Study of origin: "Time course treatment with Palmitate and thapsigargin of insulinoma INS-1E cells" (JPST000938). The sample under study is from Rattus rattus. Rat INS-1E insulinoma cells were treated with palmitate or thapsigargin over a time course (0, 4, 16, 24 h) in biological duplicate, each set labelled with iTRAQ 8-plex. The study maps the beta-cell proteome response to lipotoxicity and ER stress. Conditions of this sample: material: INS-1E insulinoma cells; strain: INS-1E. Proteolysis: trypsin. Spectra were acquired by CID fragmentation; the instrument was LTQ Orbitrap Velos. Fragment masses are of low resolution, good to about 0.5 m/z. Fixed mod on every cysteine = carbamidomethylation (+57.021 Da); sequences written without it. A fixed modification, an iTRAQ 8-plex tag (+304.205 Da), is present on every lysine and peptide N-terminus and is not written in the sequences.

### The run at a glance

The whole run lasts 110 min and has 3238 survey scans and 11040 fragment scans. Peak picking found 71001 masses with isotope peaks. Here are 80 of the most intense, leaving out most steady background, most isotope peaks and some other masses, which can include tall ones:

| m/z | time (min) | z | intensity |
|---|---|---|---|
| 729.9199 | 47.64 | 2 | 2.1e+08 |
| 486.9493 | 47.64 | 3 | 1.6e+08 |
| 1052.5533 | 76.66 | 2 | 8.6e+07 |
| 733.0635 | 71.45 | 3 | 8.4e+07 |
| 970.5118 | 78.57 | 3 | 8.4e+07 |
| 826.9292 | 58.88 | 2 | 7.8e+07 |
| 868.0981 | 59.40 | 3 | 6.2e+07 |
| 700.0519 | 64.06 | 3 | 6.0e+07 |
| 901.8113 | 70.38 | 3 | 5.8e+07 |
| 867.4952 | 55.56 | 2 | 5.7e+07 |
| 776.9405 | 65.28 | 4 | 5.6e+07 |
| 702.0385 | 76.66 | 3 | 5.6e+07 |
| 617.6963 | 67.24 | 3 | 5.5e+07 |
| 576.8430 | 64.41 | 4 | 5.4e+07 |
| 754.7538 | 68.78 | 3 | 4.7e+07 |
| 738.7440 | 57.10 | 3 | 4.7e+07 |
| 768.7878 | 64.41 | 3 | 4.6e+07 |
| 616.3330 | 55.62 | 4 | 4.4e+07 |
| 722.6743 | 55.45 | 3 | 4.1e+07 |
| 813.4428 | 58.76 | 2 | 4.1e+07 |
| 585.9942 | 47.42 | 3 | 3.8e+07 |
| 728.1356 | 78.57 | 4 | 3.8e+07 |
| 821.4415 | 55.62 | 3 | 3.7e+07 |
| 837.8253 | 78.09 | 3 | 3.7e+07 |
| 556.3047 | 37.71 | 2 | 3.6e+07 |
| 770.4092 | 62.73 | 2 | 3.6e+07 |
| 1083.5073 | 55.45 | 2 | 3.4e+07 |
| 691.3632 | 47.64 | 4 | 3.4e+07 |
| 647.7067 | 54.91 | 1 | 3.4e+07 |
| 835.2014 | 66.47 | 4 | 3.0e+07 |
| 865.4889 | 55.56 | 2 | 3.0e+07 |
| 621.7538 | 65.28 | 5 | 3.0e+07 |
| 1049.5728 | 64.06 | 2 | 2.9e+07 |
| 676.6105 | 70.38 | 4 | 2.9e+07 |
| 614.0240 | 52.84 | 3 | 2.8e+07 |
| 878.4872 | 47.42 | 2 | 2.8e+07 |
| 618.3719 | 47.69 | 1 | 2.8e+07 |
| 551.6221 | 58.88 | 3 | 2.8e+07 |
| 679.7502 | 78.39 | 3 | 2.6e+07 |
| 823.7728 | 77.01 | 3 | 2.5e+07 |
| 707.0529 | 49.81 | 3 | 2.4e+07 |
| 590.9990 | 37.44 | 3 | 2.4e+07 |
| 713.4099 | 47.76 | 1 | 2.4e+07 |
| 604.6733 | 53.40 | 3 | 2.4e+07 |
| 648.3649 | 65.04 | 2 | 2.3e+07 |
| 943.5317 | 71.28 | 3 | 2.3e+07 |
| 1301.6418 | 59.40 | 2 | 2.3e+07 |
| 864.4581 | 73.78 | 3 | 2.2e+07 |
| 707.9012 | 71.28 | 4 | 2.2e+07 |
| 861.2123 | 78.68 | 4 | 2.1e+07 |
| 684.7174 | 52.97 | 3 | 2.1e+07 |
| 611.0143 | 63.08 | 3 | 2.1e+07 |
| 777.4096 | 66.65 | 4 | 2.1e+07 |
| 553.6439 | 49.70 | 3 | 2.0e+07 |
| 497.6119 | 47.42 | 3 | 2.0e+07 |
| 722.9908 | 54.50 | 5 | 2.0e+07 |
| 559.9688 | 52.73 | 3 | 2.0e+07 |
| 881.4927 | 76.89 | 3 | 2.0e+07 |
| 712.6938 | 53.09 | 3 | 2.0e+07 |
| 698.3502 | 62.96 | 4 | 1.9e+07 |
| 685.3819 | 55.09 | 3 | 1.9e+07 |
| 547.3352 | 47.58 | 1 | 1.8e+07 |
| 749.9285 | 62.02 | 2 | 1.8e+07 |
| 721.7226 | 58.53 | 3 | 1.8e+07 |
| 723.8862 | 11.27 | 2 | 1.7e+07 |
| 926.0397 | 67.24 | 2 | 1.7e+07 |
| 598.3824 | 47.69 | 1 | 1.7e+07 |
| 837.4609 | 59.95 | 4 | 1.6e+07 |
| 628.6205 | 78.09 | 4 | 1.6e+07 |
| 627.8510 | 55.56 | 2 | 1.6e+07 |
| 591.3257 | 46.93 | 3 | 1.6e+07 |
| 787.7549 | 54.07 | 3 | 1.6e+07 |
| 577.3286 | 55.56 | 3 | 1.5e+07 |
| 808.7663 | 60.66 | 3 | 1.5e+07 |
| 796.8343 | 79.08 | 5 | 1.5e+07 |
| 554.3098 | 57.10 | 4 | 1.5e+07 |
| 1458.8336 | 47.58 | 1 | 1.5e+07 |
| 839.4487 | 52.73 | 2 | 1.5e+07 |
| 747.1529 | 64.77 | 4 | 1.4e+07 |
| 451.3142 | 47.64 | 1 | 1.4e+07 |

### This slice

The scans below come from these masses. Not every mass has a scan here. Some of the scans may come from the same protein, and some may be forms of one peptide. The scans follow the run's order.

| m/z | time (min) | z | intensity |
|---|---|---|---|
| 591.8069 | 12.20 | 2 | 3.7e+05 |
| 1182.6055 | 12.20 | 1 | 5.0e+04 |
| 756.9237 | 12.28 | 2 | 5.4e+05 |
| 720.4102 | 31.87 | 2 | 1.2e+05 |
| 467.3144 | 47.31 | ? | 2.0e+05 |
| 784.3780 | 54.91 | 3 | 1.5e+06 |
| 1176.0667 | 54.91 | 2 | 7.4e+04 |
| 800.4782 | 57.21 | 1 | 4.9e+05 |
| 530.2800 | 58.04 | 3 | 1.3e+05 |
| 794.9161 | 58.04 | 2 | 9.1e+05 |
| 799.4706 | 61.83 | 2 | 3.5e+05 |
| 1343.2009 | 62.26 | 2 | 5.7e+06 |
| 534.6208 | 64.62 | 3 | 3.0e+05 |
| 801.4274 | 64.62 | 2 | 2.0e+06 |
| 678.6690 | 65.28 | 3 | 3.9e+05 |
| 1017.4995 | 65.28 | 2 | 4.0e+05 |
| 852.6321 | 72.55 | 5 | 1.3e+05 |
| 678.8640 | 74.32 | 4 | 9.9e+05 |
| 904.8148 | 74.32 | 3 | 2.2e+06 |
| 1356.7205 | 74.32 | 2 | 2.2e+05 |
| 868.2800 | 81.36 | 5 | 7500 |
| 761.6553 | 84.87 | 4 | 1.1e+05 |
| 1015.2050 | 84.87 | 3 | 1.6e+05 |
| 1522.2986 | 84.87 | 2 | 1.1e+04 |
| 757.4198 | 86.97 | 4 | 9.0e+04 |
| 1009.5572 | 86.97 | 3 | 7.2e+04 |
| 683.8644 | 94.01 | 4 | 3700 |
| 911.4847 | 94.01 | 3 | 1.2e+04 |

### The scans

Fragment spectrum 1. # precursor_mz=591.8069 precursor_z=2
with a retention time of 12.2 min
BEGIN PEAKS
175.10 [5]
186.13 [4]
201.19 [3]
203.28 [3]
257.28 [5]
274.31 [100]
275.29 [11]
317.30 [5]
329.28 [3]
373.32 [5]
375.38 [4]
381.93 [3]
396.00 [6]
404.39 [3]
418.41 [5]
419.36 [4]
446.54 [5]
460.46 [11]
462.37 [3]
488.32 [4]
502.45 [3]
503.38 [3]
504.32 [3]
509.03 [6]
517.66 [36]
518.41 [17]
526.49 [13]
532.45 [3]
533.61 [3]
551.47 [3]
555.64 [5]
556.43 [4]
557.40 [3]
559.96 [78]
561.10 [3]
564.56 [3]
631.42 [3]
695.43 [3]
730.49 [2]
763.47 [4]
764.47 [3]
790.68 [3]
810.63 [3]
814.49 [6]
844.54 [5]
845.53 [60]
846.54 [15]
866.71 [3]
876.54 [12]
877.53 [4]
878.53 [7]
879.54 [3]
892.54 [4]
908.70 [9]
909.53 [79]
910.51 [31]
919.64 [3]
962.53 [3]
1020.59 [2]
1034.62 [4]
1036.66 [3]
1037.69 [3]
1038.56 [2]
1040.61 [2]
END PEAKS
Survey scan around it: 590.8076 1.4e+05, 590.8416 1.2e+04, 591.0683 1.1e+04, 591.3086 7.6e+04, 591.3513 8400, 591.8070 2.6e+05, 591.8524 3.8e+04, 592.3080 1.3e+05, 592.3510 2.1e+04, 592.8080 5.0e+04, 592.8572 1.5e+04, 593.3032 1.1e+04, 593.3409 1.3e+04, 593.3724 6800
Explained peaks:
y2 274.31
b5 909.53
b5 M+1 910.51
y2-17 257.28
y1 175.10
b5-17 892.54
y4 488.32
b3 695.43
Candidate peptides:
- NM[Oxidation]EVDVR	strong, 90%

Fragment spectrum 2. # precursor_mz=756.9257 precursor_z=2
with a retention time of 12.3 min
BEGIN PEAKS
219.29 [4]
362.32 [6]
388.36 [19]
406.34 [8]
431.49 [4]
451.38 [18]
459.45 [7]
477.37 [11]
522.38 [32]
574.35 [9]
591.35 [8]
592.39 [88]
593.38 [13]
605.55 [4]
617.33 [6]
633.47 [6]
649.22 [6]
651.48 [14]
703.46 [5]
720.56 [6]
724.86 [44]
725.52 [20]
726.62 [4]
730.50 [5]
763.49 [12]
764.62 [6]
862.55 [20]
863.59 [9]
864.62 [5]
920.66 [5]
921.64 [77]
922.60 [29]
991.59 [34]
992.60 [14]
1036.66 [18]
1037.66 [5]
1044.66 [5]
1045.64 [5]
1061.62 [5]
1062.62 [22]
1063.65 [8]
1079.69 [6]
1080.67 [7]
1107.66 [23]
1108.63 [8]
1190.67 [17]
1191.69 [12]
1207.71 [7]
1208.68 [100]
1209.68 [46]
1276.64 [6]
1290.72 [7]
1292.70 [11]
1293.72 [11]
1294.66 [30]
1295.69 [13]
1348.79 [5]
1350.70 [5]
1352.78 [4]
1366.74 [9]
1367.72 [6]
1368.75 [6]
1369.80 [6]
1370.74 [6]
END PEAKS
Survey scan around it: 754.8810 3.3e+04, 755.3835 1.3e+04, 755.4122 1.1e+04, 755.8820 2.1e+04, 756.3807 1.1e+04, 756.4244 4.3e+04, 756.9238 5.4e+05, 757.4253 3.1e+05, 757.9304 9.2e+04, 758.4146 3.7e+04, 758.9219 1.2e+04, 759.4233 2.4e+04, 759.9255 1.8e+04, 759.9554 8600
Explained peaks:
b3 592.39
y6 921.64
b7 991.59
y2 522.38
y6 M+1 922.60
y8 1107.66
b8 1062.62
b6 862.55
y7 1036.66
y1 451.38
b7 M+1 992.60
y3 651.48
b3 M+1 593.38
b5 763.49
b2 477.37
b3-18 574.35
b6 M+1 863.59
b1 406.34
b8 M+1 1063.65
y8 M+1 1108.63
b2-18 459.45
y3-18 633.47
b5 M+1 764.62
b8-17 1045.64
b8-18 1044.66
y7 M+1 1037.66
Candidate peptides:
- TAN[Deamidated]GNVEAK	very strong, 98%

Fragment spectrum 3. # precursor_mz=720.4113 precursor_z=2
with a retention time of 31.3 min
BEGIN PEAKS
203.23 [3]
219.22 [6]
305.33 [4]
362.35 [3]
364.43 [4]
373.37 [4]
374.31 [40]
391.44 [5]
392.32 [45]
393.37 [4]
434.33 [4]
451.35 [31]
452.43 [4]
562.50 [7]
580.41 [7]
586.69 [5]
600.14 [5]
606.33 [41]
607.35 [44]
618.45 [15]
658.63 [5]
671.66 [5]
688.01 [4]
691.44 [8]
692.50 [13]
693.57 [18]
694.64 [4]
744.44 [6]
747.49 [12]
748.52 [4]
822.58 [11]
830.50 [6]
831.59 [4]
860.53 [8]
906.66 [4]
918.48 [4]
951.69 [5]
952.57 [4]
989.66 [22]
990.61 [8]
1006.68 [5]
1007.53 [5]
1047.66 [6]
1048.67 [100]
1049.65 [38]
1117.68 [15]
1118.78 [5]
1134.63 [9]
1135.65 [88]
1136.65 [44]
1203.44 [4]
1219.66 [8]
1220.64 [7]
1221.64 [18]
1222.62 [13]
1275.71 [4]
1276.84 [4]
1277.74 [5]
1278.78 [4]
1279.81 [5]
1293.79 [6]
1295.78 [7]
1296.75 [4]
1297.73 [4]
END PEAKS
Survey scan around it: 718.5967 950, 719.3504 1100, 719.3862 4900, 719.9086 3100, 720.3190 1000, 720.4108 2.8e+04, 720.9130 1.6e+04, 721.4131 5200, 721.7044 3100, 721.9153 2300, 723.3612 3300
Explained peaks:
y6 1048.67
b1 392.32
y6 M+1 1049.65
y1 451.35
b6 989.66
y3 693.57
b3 618.45
b4 747.49
y4 822.58
b5 860.53
b6 M+1 990.61
y2 580.41
y2-18 562.50
y5 951.69
b1 M+1 393.37
b4 M+1 748.52
y1 M+1 452.43
y1-17 434.33
y3 M+1 694.64
a1 364.43
Candidate peptides:
- SPEELEK	moderate, 65%
- SPEEIEK	very weak, 30%

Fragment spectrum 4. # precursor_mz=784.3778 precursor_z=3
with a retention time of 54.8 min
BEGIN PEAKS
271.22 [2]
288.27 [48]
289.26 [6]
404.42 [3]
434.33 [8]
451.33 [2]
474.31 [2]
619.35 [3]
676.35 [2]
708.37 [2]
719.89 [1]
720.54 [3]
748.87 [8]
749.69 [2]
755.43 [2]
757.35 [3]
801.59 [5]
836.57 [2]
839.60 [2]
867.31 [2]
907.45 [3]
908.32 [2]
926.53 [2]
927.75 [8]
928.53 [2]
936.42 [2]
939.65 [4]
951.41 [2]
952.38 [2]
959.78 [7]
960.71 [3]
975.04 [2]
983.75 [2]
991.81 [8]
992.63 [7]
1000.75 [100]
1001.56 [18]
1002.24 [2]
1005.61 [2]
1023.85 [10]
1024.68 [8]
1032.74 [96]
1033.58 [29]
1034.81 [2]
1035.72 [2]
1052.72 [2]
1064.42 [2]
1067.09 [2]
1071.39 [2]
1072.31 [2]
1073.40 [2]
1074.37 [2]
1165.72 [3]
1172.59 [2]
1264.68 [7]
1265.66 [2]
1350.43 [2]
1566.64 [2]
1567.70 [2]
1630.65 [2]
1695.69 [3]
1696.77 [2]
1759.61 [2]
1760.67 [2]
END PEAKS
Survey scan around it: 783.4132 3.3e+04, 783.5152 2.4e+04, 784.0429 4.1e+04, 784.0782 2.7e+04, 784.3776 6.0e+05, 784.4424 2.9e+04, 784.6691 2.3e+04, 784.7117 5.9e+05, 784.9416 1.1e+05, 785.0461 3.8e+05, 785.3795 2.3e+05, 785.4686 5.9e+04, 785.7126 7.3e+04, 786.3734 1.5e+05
Explained peaks:
b16^2+ 1032.74
y2 288.27
b16-18^2+ or b16-17^2+ 1023.85
b1 434.33
y17^2+ 959.78
b12^2+ 801.59
b14^2+ 939.65
b3 619.35
b8 1172.59
b6 926.53
b7 1073.40
b7 M+1 1074.37
Candidate peptides:
- EGQGYSFVSRGEM[Oxidation]EADIR	very strong, 99%

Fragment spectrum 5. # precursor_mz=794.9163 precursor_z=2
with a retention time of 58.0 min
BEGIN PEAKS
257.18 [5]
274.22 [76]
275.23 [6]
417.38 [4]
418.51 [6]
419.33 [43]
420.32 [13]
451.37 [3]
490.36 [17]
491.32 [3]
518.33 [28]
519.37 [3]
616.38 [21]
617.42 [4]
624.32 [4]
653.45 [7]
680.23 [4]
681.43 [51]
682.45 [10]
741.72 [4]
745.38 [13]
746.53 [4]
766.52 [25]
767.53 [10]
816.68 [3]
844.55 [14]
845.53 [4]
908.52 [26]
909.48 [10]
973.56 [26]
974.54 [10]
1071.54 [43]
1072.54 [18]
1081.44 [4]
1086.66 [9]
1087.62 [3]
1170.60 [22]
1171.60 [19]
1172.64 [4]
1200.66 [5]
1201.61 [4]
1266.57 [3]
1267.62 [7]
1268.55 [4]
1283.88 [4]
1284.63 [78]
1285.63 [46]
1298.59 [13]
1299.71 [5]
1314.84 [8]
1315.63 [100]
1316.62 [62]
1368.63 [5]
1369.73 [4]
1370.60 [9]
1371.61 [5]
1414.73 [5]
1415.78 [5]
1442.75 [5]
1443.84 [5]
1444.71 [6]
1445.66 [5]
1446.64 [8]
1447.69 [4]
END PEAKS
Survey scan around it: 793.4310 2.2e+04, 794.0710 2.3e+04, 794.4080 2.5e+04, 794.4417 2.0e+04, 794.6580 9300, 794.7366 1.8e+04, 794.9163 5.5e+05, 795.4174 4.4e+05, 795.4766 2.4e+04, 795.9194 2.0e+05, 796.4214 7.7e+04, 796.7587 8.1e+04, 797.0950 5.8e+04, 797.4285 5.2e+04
Explained peaks:
b8 1315.63
y2 274.22
b8 M+1 1316.62
b3 681.43
b1 419.33
y8 1071.54
b2 518.33
y7 908.52
b5 973.56
y9 1170.60
y5 616.38
y9 M+1 1171.60
y8 M+1 1072.54
a2 490.36
b4 844.55
y6 745.38
b8-17 1298.59
b1 M+1 420.32
y7 M+1 909.48
b3 M+1 682.45
b5 M+1 974.54
b6 1086.66
a3 653.45
b8-17 M+1 1299.71
b9 1414.73
b7 1200.66
y2-17 257.18
b9 M+1 1415.78
b4 M+1 845.53
y6 M+1 746.53
y5 M+1 617.42
b7 M+1 1201.61
b2 M+1 519.37
b6 M+1 1087.62
Candidate peptides:
- NVYYELNDVR	very strong, 99%

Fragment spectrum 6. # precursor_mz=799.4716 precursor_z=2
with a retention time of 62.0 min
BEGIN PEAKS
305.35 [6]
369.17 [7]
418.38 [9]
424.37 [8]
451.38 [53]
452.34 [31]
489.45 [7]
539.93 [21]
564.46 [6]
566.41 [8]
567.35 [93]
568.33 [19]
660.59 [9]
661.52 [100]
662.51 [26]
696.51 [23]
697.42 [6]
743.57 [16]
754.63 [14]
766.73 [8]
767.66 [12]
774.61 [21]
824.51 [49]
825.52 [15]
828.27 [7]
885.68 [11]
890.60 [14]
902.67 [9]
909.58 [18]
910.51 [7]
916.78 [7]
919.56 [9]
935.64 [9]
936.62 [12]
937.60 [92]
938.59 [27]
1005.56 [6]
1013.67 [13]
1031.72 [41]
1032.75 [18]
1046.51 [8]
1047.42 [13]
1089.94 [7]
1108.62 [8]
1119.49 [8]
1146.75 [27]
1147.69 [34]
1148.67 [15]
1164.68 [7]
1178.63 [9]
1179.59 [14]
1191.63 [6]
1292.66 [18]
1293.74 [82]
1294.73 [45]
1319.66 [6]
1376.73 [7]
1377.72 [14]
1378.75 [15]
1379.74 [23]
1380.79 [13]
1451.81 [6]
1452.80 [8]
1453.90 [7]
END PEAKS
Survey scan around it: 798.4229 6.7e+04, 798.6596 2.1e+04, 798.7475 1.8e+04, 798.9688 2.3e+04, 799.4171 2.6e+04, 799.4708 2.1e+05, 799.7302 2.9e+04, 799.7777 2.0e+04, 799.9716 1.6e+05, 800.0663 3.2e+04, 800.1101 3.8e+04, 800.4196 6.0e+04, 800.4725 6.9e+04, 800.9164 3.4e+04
Explained peaks:
y3 661.52
b2 567.35
b5 937.60
y1 451.38
b4 824.51
y6 1031.72
b7 1147.69
b5 M+1 938.59
y7 1146.75
y3 M+1 662.51
b3 696.51
y4 774.61
b2 M+1 568.33
a5 909.58
y6 M+1 1032.75
b7 M+1 1148.67
b4 M+1 825.52
y6-18 1013.67
y5-17 885.68
y5 902.67
b5-18 919.56
a1 424.37
b3 M+1 697.42
y2 564.46
Candidate peptides:
- FDEQLPIK	very strong, 99%

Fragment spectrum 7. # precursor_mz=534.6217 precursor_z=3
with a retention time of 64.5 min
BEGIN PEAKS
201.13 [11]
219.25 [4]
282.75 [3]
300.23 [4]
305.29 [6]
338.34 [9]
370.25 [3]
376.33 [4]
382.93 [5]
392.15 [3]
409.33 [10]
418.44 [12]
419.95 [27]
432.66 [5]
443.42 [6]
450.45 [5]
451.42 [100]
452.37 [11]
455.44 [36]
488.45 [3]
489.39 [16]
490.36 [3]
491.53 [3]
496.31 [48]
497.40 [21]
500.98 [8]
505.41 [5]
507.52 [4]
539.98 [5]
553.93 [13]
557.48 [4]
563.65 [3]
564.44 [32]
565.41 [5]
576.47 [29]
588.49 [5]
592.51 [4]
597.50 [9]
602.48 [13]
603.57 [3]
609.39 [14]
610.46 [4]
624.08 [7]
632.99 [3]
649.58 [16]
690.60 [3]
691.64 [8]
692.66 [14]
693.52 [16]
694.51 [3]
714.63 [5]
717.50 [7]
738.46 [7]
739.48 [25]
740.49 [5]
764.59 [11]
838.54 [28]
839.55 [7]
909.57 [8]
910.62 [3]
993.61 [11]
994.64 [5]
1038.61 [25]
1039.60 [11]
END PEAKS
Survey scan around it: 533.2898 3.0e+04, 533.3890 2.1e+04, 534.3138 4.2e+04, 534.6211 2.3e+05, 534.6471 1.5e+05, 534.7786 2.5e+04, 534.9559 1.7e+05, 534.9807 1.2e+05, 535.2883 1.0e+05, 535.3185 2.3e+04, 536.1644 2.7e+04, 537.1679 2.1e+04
Explained peaks:
y4 496.31
b2 489.39
y5 609.39
b3 602.48
b7^2+ 553.93
b1 418.44
b6 993.61
y3 409.33
y2 338.34
b8^2+ 597.50
y8^2+ 500.98
b4 717.50
y6 738.46
y7^2+ 443.42
y5^2+ 305.29
b10^2+ 714.63
b6 M+1 994.64
y5 M+1 610.46
y9^2+ 557.48
b3 M+1 603.57
b9^2+ 632.99
b2 M+1 490.36
Candidate peptides:
- LALDM[Oxidation]EISAYR	very strong, 99%

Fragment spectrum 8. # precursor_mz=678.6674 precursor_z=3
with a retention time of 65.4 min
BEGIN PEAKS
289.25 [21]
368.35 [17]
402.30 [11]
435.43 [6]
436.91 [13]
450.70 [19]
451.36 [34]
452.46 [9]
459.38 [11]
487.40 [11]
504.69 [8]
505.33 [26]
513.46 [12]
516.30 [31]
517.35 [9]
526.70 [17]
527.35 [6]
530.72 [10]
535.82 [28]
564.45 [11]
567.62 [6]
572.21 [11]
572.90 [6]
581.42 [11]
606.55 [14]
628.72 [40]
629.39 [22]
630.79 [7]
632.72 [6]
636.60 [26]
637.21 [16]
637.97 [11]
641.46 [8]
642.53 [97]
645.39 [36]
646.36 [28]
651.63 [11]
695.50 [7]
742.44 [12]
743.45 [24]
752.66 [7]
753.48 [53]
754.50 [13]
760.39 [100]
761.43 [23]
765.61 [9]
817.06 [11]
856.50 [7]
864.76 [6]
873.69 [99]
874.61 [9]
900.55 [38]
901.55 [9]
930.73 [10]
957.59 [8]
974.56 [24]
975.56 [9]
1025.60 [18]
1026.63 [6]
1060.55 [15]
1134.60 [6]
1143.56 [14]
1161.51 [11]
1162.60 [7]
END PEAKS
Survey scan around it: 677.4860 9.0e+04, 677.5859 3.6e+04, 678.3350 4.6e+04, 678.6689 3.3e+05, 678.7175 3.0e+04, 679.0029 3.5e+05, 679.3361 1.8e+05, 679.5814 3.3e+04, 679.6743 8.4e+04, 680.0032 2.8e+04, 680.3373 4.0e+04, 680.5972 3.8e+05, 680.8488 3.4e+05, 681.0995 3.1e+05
Explained peaks:
y6 760.39
b12^2+ 873.69
b4 753.48
b5 900.55
y5 645.39
y4 516.30
b2 505.33
y8 974.56
y6 M+1 761.43
y2 289.25
b6 1060.55
b3 606.55
b4 M+1 754.50
y6-18 742.44
y3 402.30
b7 1161.51
b11^2+ 817.06
b2-18 487.40
b7^2+ 581.42
b13^2+ 930.73
y12^2+ 765.61
y4 M+1 517.35
b5 M+1 901.55
y8 M+1 975.56
y8-17 957.59
y10^2+ 641.46
y7-17 856.50
b7 M+1 1162.60
b9^2+ 695.50
y9 1134.60
Candidate peptides:
- SITM[Oxidation]FCTLDENLNR	very strong, 99%

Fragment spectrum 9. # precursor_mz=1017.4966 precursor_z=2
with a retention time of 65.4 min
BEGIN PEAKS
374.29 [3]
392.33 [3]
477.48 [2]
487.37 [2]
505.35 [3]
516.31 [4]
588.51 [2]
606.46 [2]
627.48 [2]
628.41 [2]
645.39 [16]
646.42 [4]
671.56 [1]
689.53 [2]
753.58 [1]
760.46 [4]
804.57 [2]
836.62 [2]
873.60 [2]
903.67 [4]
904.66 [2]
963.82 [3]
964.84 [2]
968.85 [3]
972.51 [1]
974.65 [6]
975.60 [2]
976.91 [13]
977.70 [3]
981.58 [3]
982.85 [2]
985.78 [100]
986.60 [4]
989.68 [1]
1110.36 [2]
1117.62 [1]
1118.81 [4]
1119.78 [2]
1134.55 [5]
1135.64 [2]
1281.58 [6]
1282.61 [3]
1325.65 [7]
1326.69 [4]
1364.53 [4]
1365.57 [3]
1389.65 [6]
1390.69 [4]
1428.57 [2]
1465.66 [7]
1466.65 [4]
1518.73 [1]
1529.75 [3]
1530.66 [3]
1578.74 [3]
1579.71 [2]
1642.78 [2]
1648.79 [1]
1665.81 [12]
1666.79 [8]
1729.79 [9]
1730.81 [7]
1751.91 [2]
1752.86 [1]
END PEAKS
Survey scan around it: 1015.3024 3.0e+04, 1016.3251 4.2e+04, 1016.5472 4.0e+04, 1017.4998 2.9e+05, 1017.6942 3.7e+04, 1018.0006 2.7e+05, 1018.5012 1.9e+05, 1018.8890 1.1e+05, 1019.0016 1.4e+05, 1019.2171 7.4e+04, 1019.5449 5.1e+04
The same neutral mass as scan 8, in a different charge state and at about the same time. The peaks in common include scan 8's b2, b3, y4, y5, y6, y8 and y9.
Explained peaks:
y5 645.39
b9 1389.65
y10 1281.58
y8 974.65
y9 1134.55
y6 760.46
y5 M+1 646.42
y4 516.31
b9 M+1 1390.69
y10 M+1 1282.61
y12 1529.75
b1 392.33
y12 M+1 1530.66
b2 505.35
b2-18 487.37
b3 606.46
y7 873.60
y5-18 627.48
y9 M+1 1135.64
y8 M+1 975.60
b10 1518.73
Candidate peptides:
- SITM[Oxidation]FCTLDENLNR	very strong, 99%

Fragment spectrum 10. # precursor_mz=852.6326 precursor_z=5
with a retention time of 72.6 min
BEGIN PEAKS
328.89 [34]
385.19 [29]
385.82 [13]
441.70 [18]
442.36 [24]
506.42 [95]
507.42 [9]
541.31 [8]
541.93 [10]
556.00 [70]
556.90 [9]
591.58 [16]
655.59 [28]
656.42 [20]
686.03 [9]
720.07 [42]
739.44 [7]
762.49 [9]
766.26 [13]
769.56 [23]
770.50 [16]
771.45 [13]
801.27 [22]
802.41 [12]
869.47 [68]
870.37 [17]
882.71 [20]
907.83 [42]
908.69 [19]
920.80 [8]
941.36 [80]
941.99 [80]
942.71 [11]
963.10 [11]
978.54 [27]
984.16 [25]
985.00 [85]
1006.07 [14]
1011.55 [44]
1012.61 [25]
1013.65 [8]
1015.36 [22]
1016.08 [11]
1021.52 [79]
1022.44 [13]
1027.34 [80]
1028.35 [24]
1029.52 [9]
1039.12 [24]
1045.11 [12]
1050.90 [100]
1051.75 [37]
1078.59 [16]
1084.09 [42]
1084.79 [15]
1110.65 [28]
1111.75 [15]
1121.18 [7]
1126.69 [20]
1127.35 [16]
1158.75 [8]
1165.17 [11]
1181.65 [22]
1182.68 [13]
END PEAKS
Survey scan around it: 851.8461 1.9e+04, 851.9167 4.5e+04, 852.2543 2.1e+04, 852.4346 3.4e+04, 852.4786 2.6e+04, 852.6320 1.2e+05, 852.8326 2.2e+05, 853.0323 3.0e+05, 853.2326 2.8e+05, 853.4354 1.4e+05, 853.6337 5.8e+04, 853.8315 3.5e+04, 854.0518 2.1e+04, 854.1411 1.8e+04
Explained peaks:
y25^3+ 1050.90
b6^2+ 506.42
y22^3+ 941.36
b7^2+ 556.00
y20^3+ 869.47
b6 1011.55
b10^2+ 720.07
y21^3+ 907.83
b3^2+ 328.89
b4^2+ 385.19
b7 1110.65
b9^2+ 655.59
b6 M+1 1012.61
b1 442.36
b4 769.56
y18^3+ 801.27
b8 1181.65
b5 882.71
b8^2+ 591.58
b7 M+1 1111.75
b8 M+1 1182.68
b2 541.31
Candidate peptides:
- HVDLLEVAQETDGFSGSDLKEM[Oxidation]CRDAALLCVR	very strong, 99%

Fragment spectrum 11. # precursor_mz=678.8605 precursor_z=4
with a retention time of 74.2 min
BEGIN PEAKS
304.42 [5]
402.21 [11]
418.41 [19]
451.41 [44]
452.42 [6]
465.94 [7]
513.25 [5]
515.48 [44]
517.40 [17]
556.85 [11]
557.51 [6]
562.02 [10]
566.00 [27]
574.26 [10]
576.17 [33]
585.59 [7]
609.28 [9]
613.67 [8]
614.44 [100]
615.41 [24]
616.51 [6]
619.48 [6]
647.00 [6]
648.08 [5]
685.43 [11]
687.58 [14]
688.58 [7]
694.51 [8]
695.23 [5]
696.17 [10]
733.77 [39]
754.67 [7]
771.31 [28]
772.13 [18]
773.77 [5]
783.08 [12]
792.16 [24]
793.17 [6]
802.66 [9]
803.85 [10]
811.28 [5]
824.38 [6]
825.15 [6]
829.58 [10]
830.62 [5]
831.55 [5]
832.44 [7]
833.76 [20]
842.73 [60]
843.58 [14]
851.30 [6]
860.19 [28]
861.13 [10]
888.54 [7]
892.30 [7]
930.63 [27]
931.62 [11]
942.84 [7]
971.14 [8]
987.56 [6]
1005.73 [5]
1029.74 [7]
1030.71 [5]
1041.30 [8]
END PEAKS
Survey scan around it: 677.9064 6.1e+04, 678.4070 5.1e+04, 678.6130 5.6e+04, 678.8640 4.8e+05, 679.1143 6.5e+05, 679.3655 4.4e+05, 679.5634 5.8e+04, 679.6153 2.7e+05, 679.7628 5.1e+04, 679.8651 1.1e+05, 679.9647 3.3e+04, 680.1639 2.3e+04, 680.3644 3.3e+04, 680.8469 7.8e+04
Explained peaks:
y2 614.44
y13^2+ 842.73
b7^2+ 515.48
y1 451.41
b14-18^2+ 860.19
b6 930.63
y12^2+ 792.16
y2 M+1 615.41
b13^2+ or y13-18^2+ 833.76
b1 418.41
b2 517.40
b4 687.58
b12^2+ or y12-18^2+ 783.08
y3 685.43
b6 M+1 931.62
y5 829.58
b5 802.66
b16^2+ 971.14
b7 1029.74
b4 M+1 688.58
y1 M+1 452.42
y5 M+1 830.62
Candidate peptides:
- IVGLDQVTGM[Oxidation]TETAFGSAYK	very strong, 99%

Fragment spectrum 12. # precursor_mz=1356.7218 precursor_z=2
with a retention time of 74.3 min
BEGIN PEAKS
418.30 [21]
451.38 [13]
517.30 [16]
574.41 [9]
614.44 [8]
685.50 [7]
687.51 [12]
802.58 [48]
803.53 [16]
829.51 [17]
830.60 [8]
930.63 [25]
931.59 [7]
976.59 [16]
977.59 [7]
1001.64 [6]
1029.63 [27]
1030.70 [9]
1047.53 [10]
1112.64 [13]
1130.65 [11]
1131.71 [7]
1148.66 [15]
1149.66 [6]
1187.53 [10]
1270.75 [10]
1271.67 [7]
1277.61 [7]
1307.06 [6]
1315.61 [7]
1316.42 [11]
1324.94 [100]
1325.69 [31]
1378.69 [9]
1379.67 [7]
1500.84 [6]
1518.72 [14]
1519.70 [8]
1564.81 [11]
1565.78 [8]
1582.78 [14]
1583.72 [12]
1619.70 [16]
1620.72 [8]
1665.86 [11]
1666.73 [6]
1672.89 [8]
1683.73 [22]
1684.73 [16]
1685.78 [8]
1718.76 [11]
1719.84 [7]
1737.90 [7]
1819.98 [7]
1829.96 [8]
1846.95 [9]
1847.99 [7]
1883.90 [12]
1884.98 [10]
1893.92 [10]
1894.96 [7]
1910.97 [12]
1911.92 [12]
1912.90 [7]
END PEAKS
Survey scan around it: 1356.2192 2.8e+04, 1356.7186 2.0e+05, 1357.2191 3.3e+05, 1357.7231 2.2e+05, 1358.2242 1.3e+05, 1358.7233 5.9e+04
The same neutral mass as scan 11, in a different charge state and at about the same time. Recurring here: that scan's b4, b5, b6, b7, y1, y2, y3 and y5.
Explained peaks:
b5 802.58
b7 1029.63
b6 930.63
y13 1683.73
b1 418.30
y5 829.51
y6 976.59
b5 M+1 803.53
b2 517.30
y13 M+1 1684.73
y8 1148.66
y12 1582.78
y1 451.38
b8-18 1112.64
b4 687.51
y15 M+1 1911.92
y15 1910.97
b15 1883.90
y12 M+1 1583.72
b8 or y8-18 1130.65
b13 1665.86
b12 1564.81
y15-17 1893.92
b15 M+1 1884.98
y7 1047.53
b3 574.41
y10 1378.69
b7 M+1 1030.70
y2 614.44
y5 M+1 830.60
y9 1277.61
y15-17 M+1 1894.96
y10 M+1 1379.67
y3 685.50
b6 M+1 931.59
y6 M+1 977.59
y8 M+1 1149.66
a7 1001.64
Candidate peptides:
- IVGLDQVTGM[Oxidation]TETAFGSAYK	very strong, 99%

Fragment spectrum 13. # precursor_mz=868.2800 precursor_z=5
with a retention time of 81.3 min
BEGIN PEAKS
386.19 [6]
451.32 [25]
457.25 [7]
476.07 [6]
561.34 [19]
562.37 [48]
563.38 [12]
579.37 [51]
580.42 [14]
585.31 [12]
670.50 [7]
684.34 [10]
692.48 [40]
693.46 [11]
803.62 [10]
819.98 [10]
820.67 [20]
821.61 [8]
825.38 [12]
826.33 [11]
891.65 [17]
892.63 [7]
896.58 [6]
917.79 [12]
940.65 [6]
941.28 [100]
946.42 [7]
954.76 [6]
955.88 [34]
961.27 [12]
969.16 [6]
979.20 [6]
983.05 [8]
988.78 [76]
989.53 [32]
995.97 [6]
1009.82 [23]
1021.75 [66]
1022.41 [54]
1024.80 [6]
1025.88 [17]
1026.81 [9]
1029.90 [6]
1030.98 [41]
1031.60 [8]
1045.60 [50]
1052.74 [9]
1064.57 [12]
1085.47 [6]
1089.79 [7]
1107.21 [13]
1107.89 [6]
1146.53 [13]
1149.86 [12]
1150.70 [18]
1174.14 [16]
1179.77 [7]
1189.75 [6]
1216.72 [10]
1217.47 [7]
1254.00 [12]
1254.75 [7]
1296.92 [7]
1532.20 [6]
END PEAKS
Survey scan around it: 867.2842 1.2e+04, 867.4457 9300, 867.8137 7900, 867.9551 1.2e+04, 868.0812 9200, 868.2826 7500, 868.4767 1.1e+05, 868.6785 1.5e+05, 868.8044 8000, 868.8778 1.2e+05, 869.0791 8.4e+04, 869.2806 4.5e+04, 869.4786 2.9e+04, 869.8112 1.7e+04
Explained peaks: nothing assigned
Candidate peptides: no confident match

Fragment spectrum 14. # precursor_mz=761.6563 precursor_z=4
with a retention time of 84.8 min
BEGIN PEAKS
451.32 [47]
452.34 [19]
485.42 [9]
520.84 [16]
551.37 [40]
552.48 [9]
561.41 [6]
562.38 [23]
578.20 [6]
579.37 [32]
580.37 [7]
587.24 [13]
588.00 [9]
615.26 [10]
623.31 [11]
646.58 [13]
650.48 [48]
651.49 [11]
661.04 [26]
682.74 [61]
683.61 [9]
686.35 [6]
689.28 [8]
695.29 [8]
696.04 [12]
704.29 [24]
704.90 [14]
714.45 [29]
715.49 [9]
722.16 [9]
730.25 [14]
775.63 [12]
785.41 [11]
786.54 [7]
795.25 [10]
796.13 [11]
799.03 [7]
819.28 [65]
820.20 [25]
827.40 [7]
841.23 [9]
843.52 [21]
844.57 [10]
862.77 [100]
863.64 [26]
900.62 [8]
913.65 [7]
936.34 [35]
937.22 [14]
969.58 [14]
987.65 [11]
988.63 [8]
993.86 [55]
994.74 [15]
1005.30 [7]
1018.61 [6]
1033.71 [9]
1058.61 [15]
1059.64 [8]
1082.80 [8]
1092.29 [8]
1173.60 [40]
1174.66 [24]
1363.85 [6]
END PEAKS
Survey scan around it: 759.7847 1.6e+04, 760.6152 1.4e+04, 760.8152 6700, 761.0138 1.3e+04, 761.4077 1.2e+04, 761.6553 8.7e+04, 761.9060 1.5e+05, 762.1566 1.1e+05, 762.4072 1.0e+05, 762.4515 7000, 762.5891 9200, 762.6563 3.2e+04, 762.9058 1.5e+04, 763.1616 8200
Explained peaks:
y13^2+ 862.77
y12^2+ 819.28
y10^2+ 682.74
y15^2+ 993.86
y3 650.48
y1 451.32
b8 1173.60
b2 551.37
y14^2+ 936.34
y2 579.37
b3 714.45
b9^2+ 661.04
b8 M+1 1174.66
y2-17 562.38
b4 843.52
b7 1058.61
b6-18 969.58
b11-18^2+ 775.63
b6 987.65
y3 M+1 651.49
b2 M+1 552.48
b3 M+1 715.49
b12^2+ 841.23
b17-18^2+ 1082.80
b6 M+1 988.63
b7 M+1 1059.64
b5 900.62
y18-18^2+ 1092.29
y2 M+1 580.37
y7 1018.61
y2-18 561.41
a3 686.35
y10 1363.85
Candidate peptides:
- FVYEGSADFSCLPTFGVIVAQK	very strong, 99%

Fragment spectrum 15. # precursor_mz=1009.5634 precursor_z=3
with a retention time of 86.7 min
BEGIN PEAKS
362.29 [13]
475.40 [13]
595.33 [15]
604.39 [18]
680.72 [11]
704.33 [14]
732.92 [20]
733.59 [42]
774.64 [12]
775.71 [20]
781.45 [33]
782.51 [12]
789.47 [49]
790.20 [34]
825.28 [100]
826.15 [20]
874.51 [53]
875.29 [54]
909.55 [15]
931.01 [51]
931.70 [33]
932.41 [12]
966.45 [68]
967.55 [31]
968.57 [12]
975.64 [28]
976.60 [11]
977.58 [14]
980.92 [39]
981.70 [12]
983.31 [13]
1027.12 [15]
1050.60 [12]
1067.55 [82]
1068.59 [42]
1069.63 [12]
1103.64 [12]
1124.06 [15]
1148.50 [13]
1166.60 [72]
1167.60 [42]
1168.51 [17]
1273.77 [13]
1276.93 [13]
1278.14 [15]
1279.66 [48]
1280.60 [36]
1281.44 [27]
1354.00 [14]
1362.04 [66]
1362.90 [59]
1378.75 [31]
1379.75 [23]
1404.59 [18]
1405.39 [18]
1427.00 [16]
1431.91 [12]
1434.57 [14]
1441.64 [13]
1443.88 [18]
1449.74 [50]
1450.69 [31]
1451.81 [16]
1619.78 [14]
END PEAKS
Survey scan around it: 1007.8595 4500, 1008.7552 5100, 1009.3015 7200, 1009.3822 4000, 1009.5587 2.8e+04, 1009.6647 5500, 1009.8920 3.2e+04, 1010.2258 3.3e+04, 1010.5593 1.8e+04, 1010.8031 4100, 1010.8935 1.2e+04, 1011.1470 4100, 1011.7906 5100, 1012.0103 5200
Explained peaks:
b10^2+ 825.28
y9 1067.55
y10 1166.60
y8 966.45
b11^2+ 874.51
b12^2+ 931.01
y13 1449.74
b9^2+ 789.47
y11 1279.66
y10 M+1 1167.60
y9 M+1 1068.59
b13^2+ 980.92
y11 M+1 1280.60
y6 781.45
y12 1378.75
y8 M+1 967.55
y13 M+1 1450.69
b6 975.64
y12 M+1 1379.75
b8^2+ 732.92
b3 604.39
b21^2+ 1427.00
y7 909.55
y4 595.33
b16^2+ 1124.06
y15 1619.78
b2 475.40
y10-18 1148.50
y20^2+ 1276.93
b1 362.29
y6 M+1 782.51
b6 M+1 976.60
Candidate peptides:
- GIEELEKGIAVIVTGQGEQYER	strong, 90%

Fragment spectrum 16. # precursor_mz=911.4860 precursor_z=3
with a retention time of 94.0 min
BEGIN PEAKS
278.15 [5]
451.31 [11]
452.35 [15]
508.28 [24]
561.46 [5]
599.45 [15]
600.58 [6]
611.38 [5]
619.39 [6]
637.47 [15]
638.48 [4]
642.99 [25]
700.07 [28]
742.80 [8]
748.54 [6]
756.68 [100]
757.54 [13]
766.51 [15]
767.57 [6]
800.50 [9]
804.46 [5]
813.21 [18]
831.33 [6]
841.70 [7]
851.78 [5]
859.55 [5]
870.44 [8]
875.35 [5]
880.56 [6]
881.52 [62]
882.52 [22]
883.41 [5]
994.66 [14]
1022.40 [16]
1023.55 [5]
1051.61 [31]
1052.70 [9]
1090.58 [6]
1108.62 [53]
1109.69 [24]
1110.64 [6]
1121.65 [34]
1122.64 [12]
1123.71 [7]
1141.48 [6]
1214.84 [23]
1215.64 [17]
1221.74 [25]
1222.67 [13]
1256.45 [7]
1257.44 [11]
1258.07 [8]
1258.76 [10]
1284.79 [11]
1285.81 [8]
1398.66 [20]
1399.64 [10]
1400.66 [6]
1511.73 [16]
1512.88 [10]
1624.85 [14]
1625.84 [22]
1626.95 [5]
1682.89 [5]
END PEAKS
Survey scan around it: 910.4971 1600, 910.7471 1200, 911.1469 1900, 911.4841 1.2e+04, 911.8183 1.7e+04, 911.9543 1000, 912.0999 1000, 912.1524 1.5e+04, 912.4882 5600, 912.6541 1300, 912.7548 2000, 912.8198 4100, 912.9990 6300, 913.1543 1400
Explained peaks:
b9^2+ 756.68
y5 881.52
y8 1108.62
b6 1121.65
y7 1051.61
b8^2+ 700.07
b7^2+ 642.99
y9 1221.74
y8 M+1 1109.69
y2 508.28
y5 M+1 882.52
b8 1398.66
b10^2+ 813.21
b9 1511.73
y3 637.47
b1 452.35
b2 599.45
y4 766.51
b10 1624.85
y6 994.66
y9 M+1 1222.67
b6 M+1 1122.64
y1 451.31
b7 1284.79
b8 M+1 1399.64
b9 M+1 1512.88
y7 M+1 1052.70
b12^2+ 870.44
b7 M+1 1285.81
b2 M+1 600.58
y8-18 1090.58
y4-18 748.54
y3-18 619.39
y4 M+1 767.57
y9^2+ 611.38
b4 859.55
y3 M+1 638.48
Candidate peptides:
- FFPYYVYNIIGGLDEEGK	very strong, 99%

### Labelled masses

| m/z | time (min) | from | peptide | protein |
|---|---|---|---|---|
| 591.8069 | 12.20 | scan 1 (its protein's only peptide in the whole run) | NM[Oxidation]EVDVR | Sgpl1 (rests on one peptide) |
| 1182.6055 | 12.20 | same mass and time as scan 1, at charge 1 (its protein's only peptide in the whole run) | NM[Oxidation]EVDVR | Sgpl1 (rests on one peptide) |
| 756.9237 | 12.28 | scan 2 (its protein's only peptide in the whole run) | TAN[Deamidated]GNVEAK | Mta2 (rests on one peptide) |
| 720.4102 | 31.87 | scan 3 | SPEELEK (I or L uncertain) | Gpi (or a close relative) |
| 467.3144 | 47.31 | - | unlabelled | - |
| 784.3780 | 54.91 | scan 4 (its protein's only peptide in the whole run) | EGQGYSFVSRGEM[Oxidation]EADIR | Mpp2 (rests on one peptide) |
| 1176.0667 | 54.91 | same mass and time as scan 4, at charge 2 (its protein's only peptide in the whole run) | EGQGYSFVSRGEM[Oxidation]EADIR | Mpp2 (rests on one peptide) |
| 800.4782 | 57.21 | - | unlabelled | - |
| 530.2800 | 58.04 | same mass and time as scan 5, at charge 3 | NVYYELNDVR | Etl4 |
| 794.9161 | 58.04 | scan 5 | NVYYELNDVR | Etl4 |
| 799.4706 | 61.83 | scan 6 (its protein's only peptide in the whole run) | FDEQLPIK | Nf1 (rests on one peptide) |
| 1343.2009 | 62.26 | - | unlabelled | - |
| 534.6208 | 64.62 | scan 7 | LALDM[Oxidation]EISAYR | Lmnb1 |
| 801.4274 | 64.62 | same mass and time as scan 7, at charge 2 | LALDM[Oxidation]EISAYR | Lmnb1 |
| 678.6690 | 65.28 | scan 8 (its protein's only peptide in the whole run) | SITM[Oxidation]FCTLDENLNR | Ssh2 (rests on one peptide) |
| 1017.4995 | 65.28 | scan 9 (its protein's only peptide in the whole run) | SITM[Oxidation]FCTLDENLNR | Ssh2 (rests on one peptide) |
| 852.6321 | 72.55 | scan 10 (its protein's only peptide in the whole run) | HVDLLEVAQETDGFSGSDLKEM[Oxidation]CRDAALLCVR | Atad1 (rests on one peptide) |
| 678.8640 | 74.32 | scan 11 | IVGLDQVTGM[Oxidation]TETAFGSAYK | Myh10 |
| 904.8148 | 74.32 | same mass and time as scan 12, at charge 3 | IVGLDQVTGM[Oxidation]TETAFGSAYK | Myh10 |
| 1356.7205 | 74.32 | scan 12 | IVGLDQVTGM[Oxidation]TETAFGSAYK | Myh10 |
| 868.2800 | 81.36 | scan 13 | unlabelled | - |
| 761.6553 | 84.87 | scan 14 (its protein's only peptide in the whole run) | FVYEGSADFSCLPTFGVIVAQK | Hsd17b4 (rests on one peptide) |
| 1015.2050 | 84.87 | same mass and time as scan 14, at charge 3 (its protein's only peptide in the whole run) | FVYEGSADFSCLPTFGVIVAQK | Hsd17b4 (rests on one peptide) |
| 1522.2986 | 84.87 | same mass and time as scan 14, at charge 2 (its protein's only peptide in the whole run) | FVYEGSADFSCLPTFGVIVAQK | Hsd17b4 (rests on one peptide) |
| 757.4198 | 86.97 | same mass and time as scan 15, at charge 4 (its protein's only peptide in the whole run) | GIEELEKGIAVIVTGQGEQYER | Spast (rests on one peptide) |
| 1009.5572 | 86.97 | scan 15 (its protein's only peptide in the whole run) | GIEELEKGIAVIVTGQGEQYER | Spast (rests on one peptide) |
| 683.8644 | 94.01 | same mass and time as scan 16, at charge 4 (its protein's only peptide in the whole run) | FFPYYVYNIIGGLDEEGK | Psmb1 (rests on one peptide) |
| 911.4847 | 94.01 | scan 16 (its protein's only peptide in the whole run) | FFPYYVYNIIGGLDEEGK | Psmb1 (rests on one peptide) |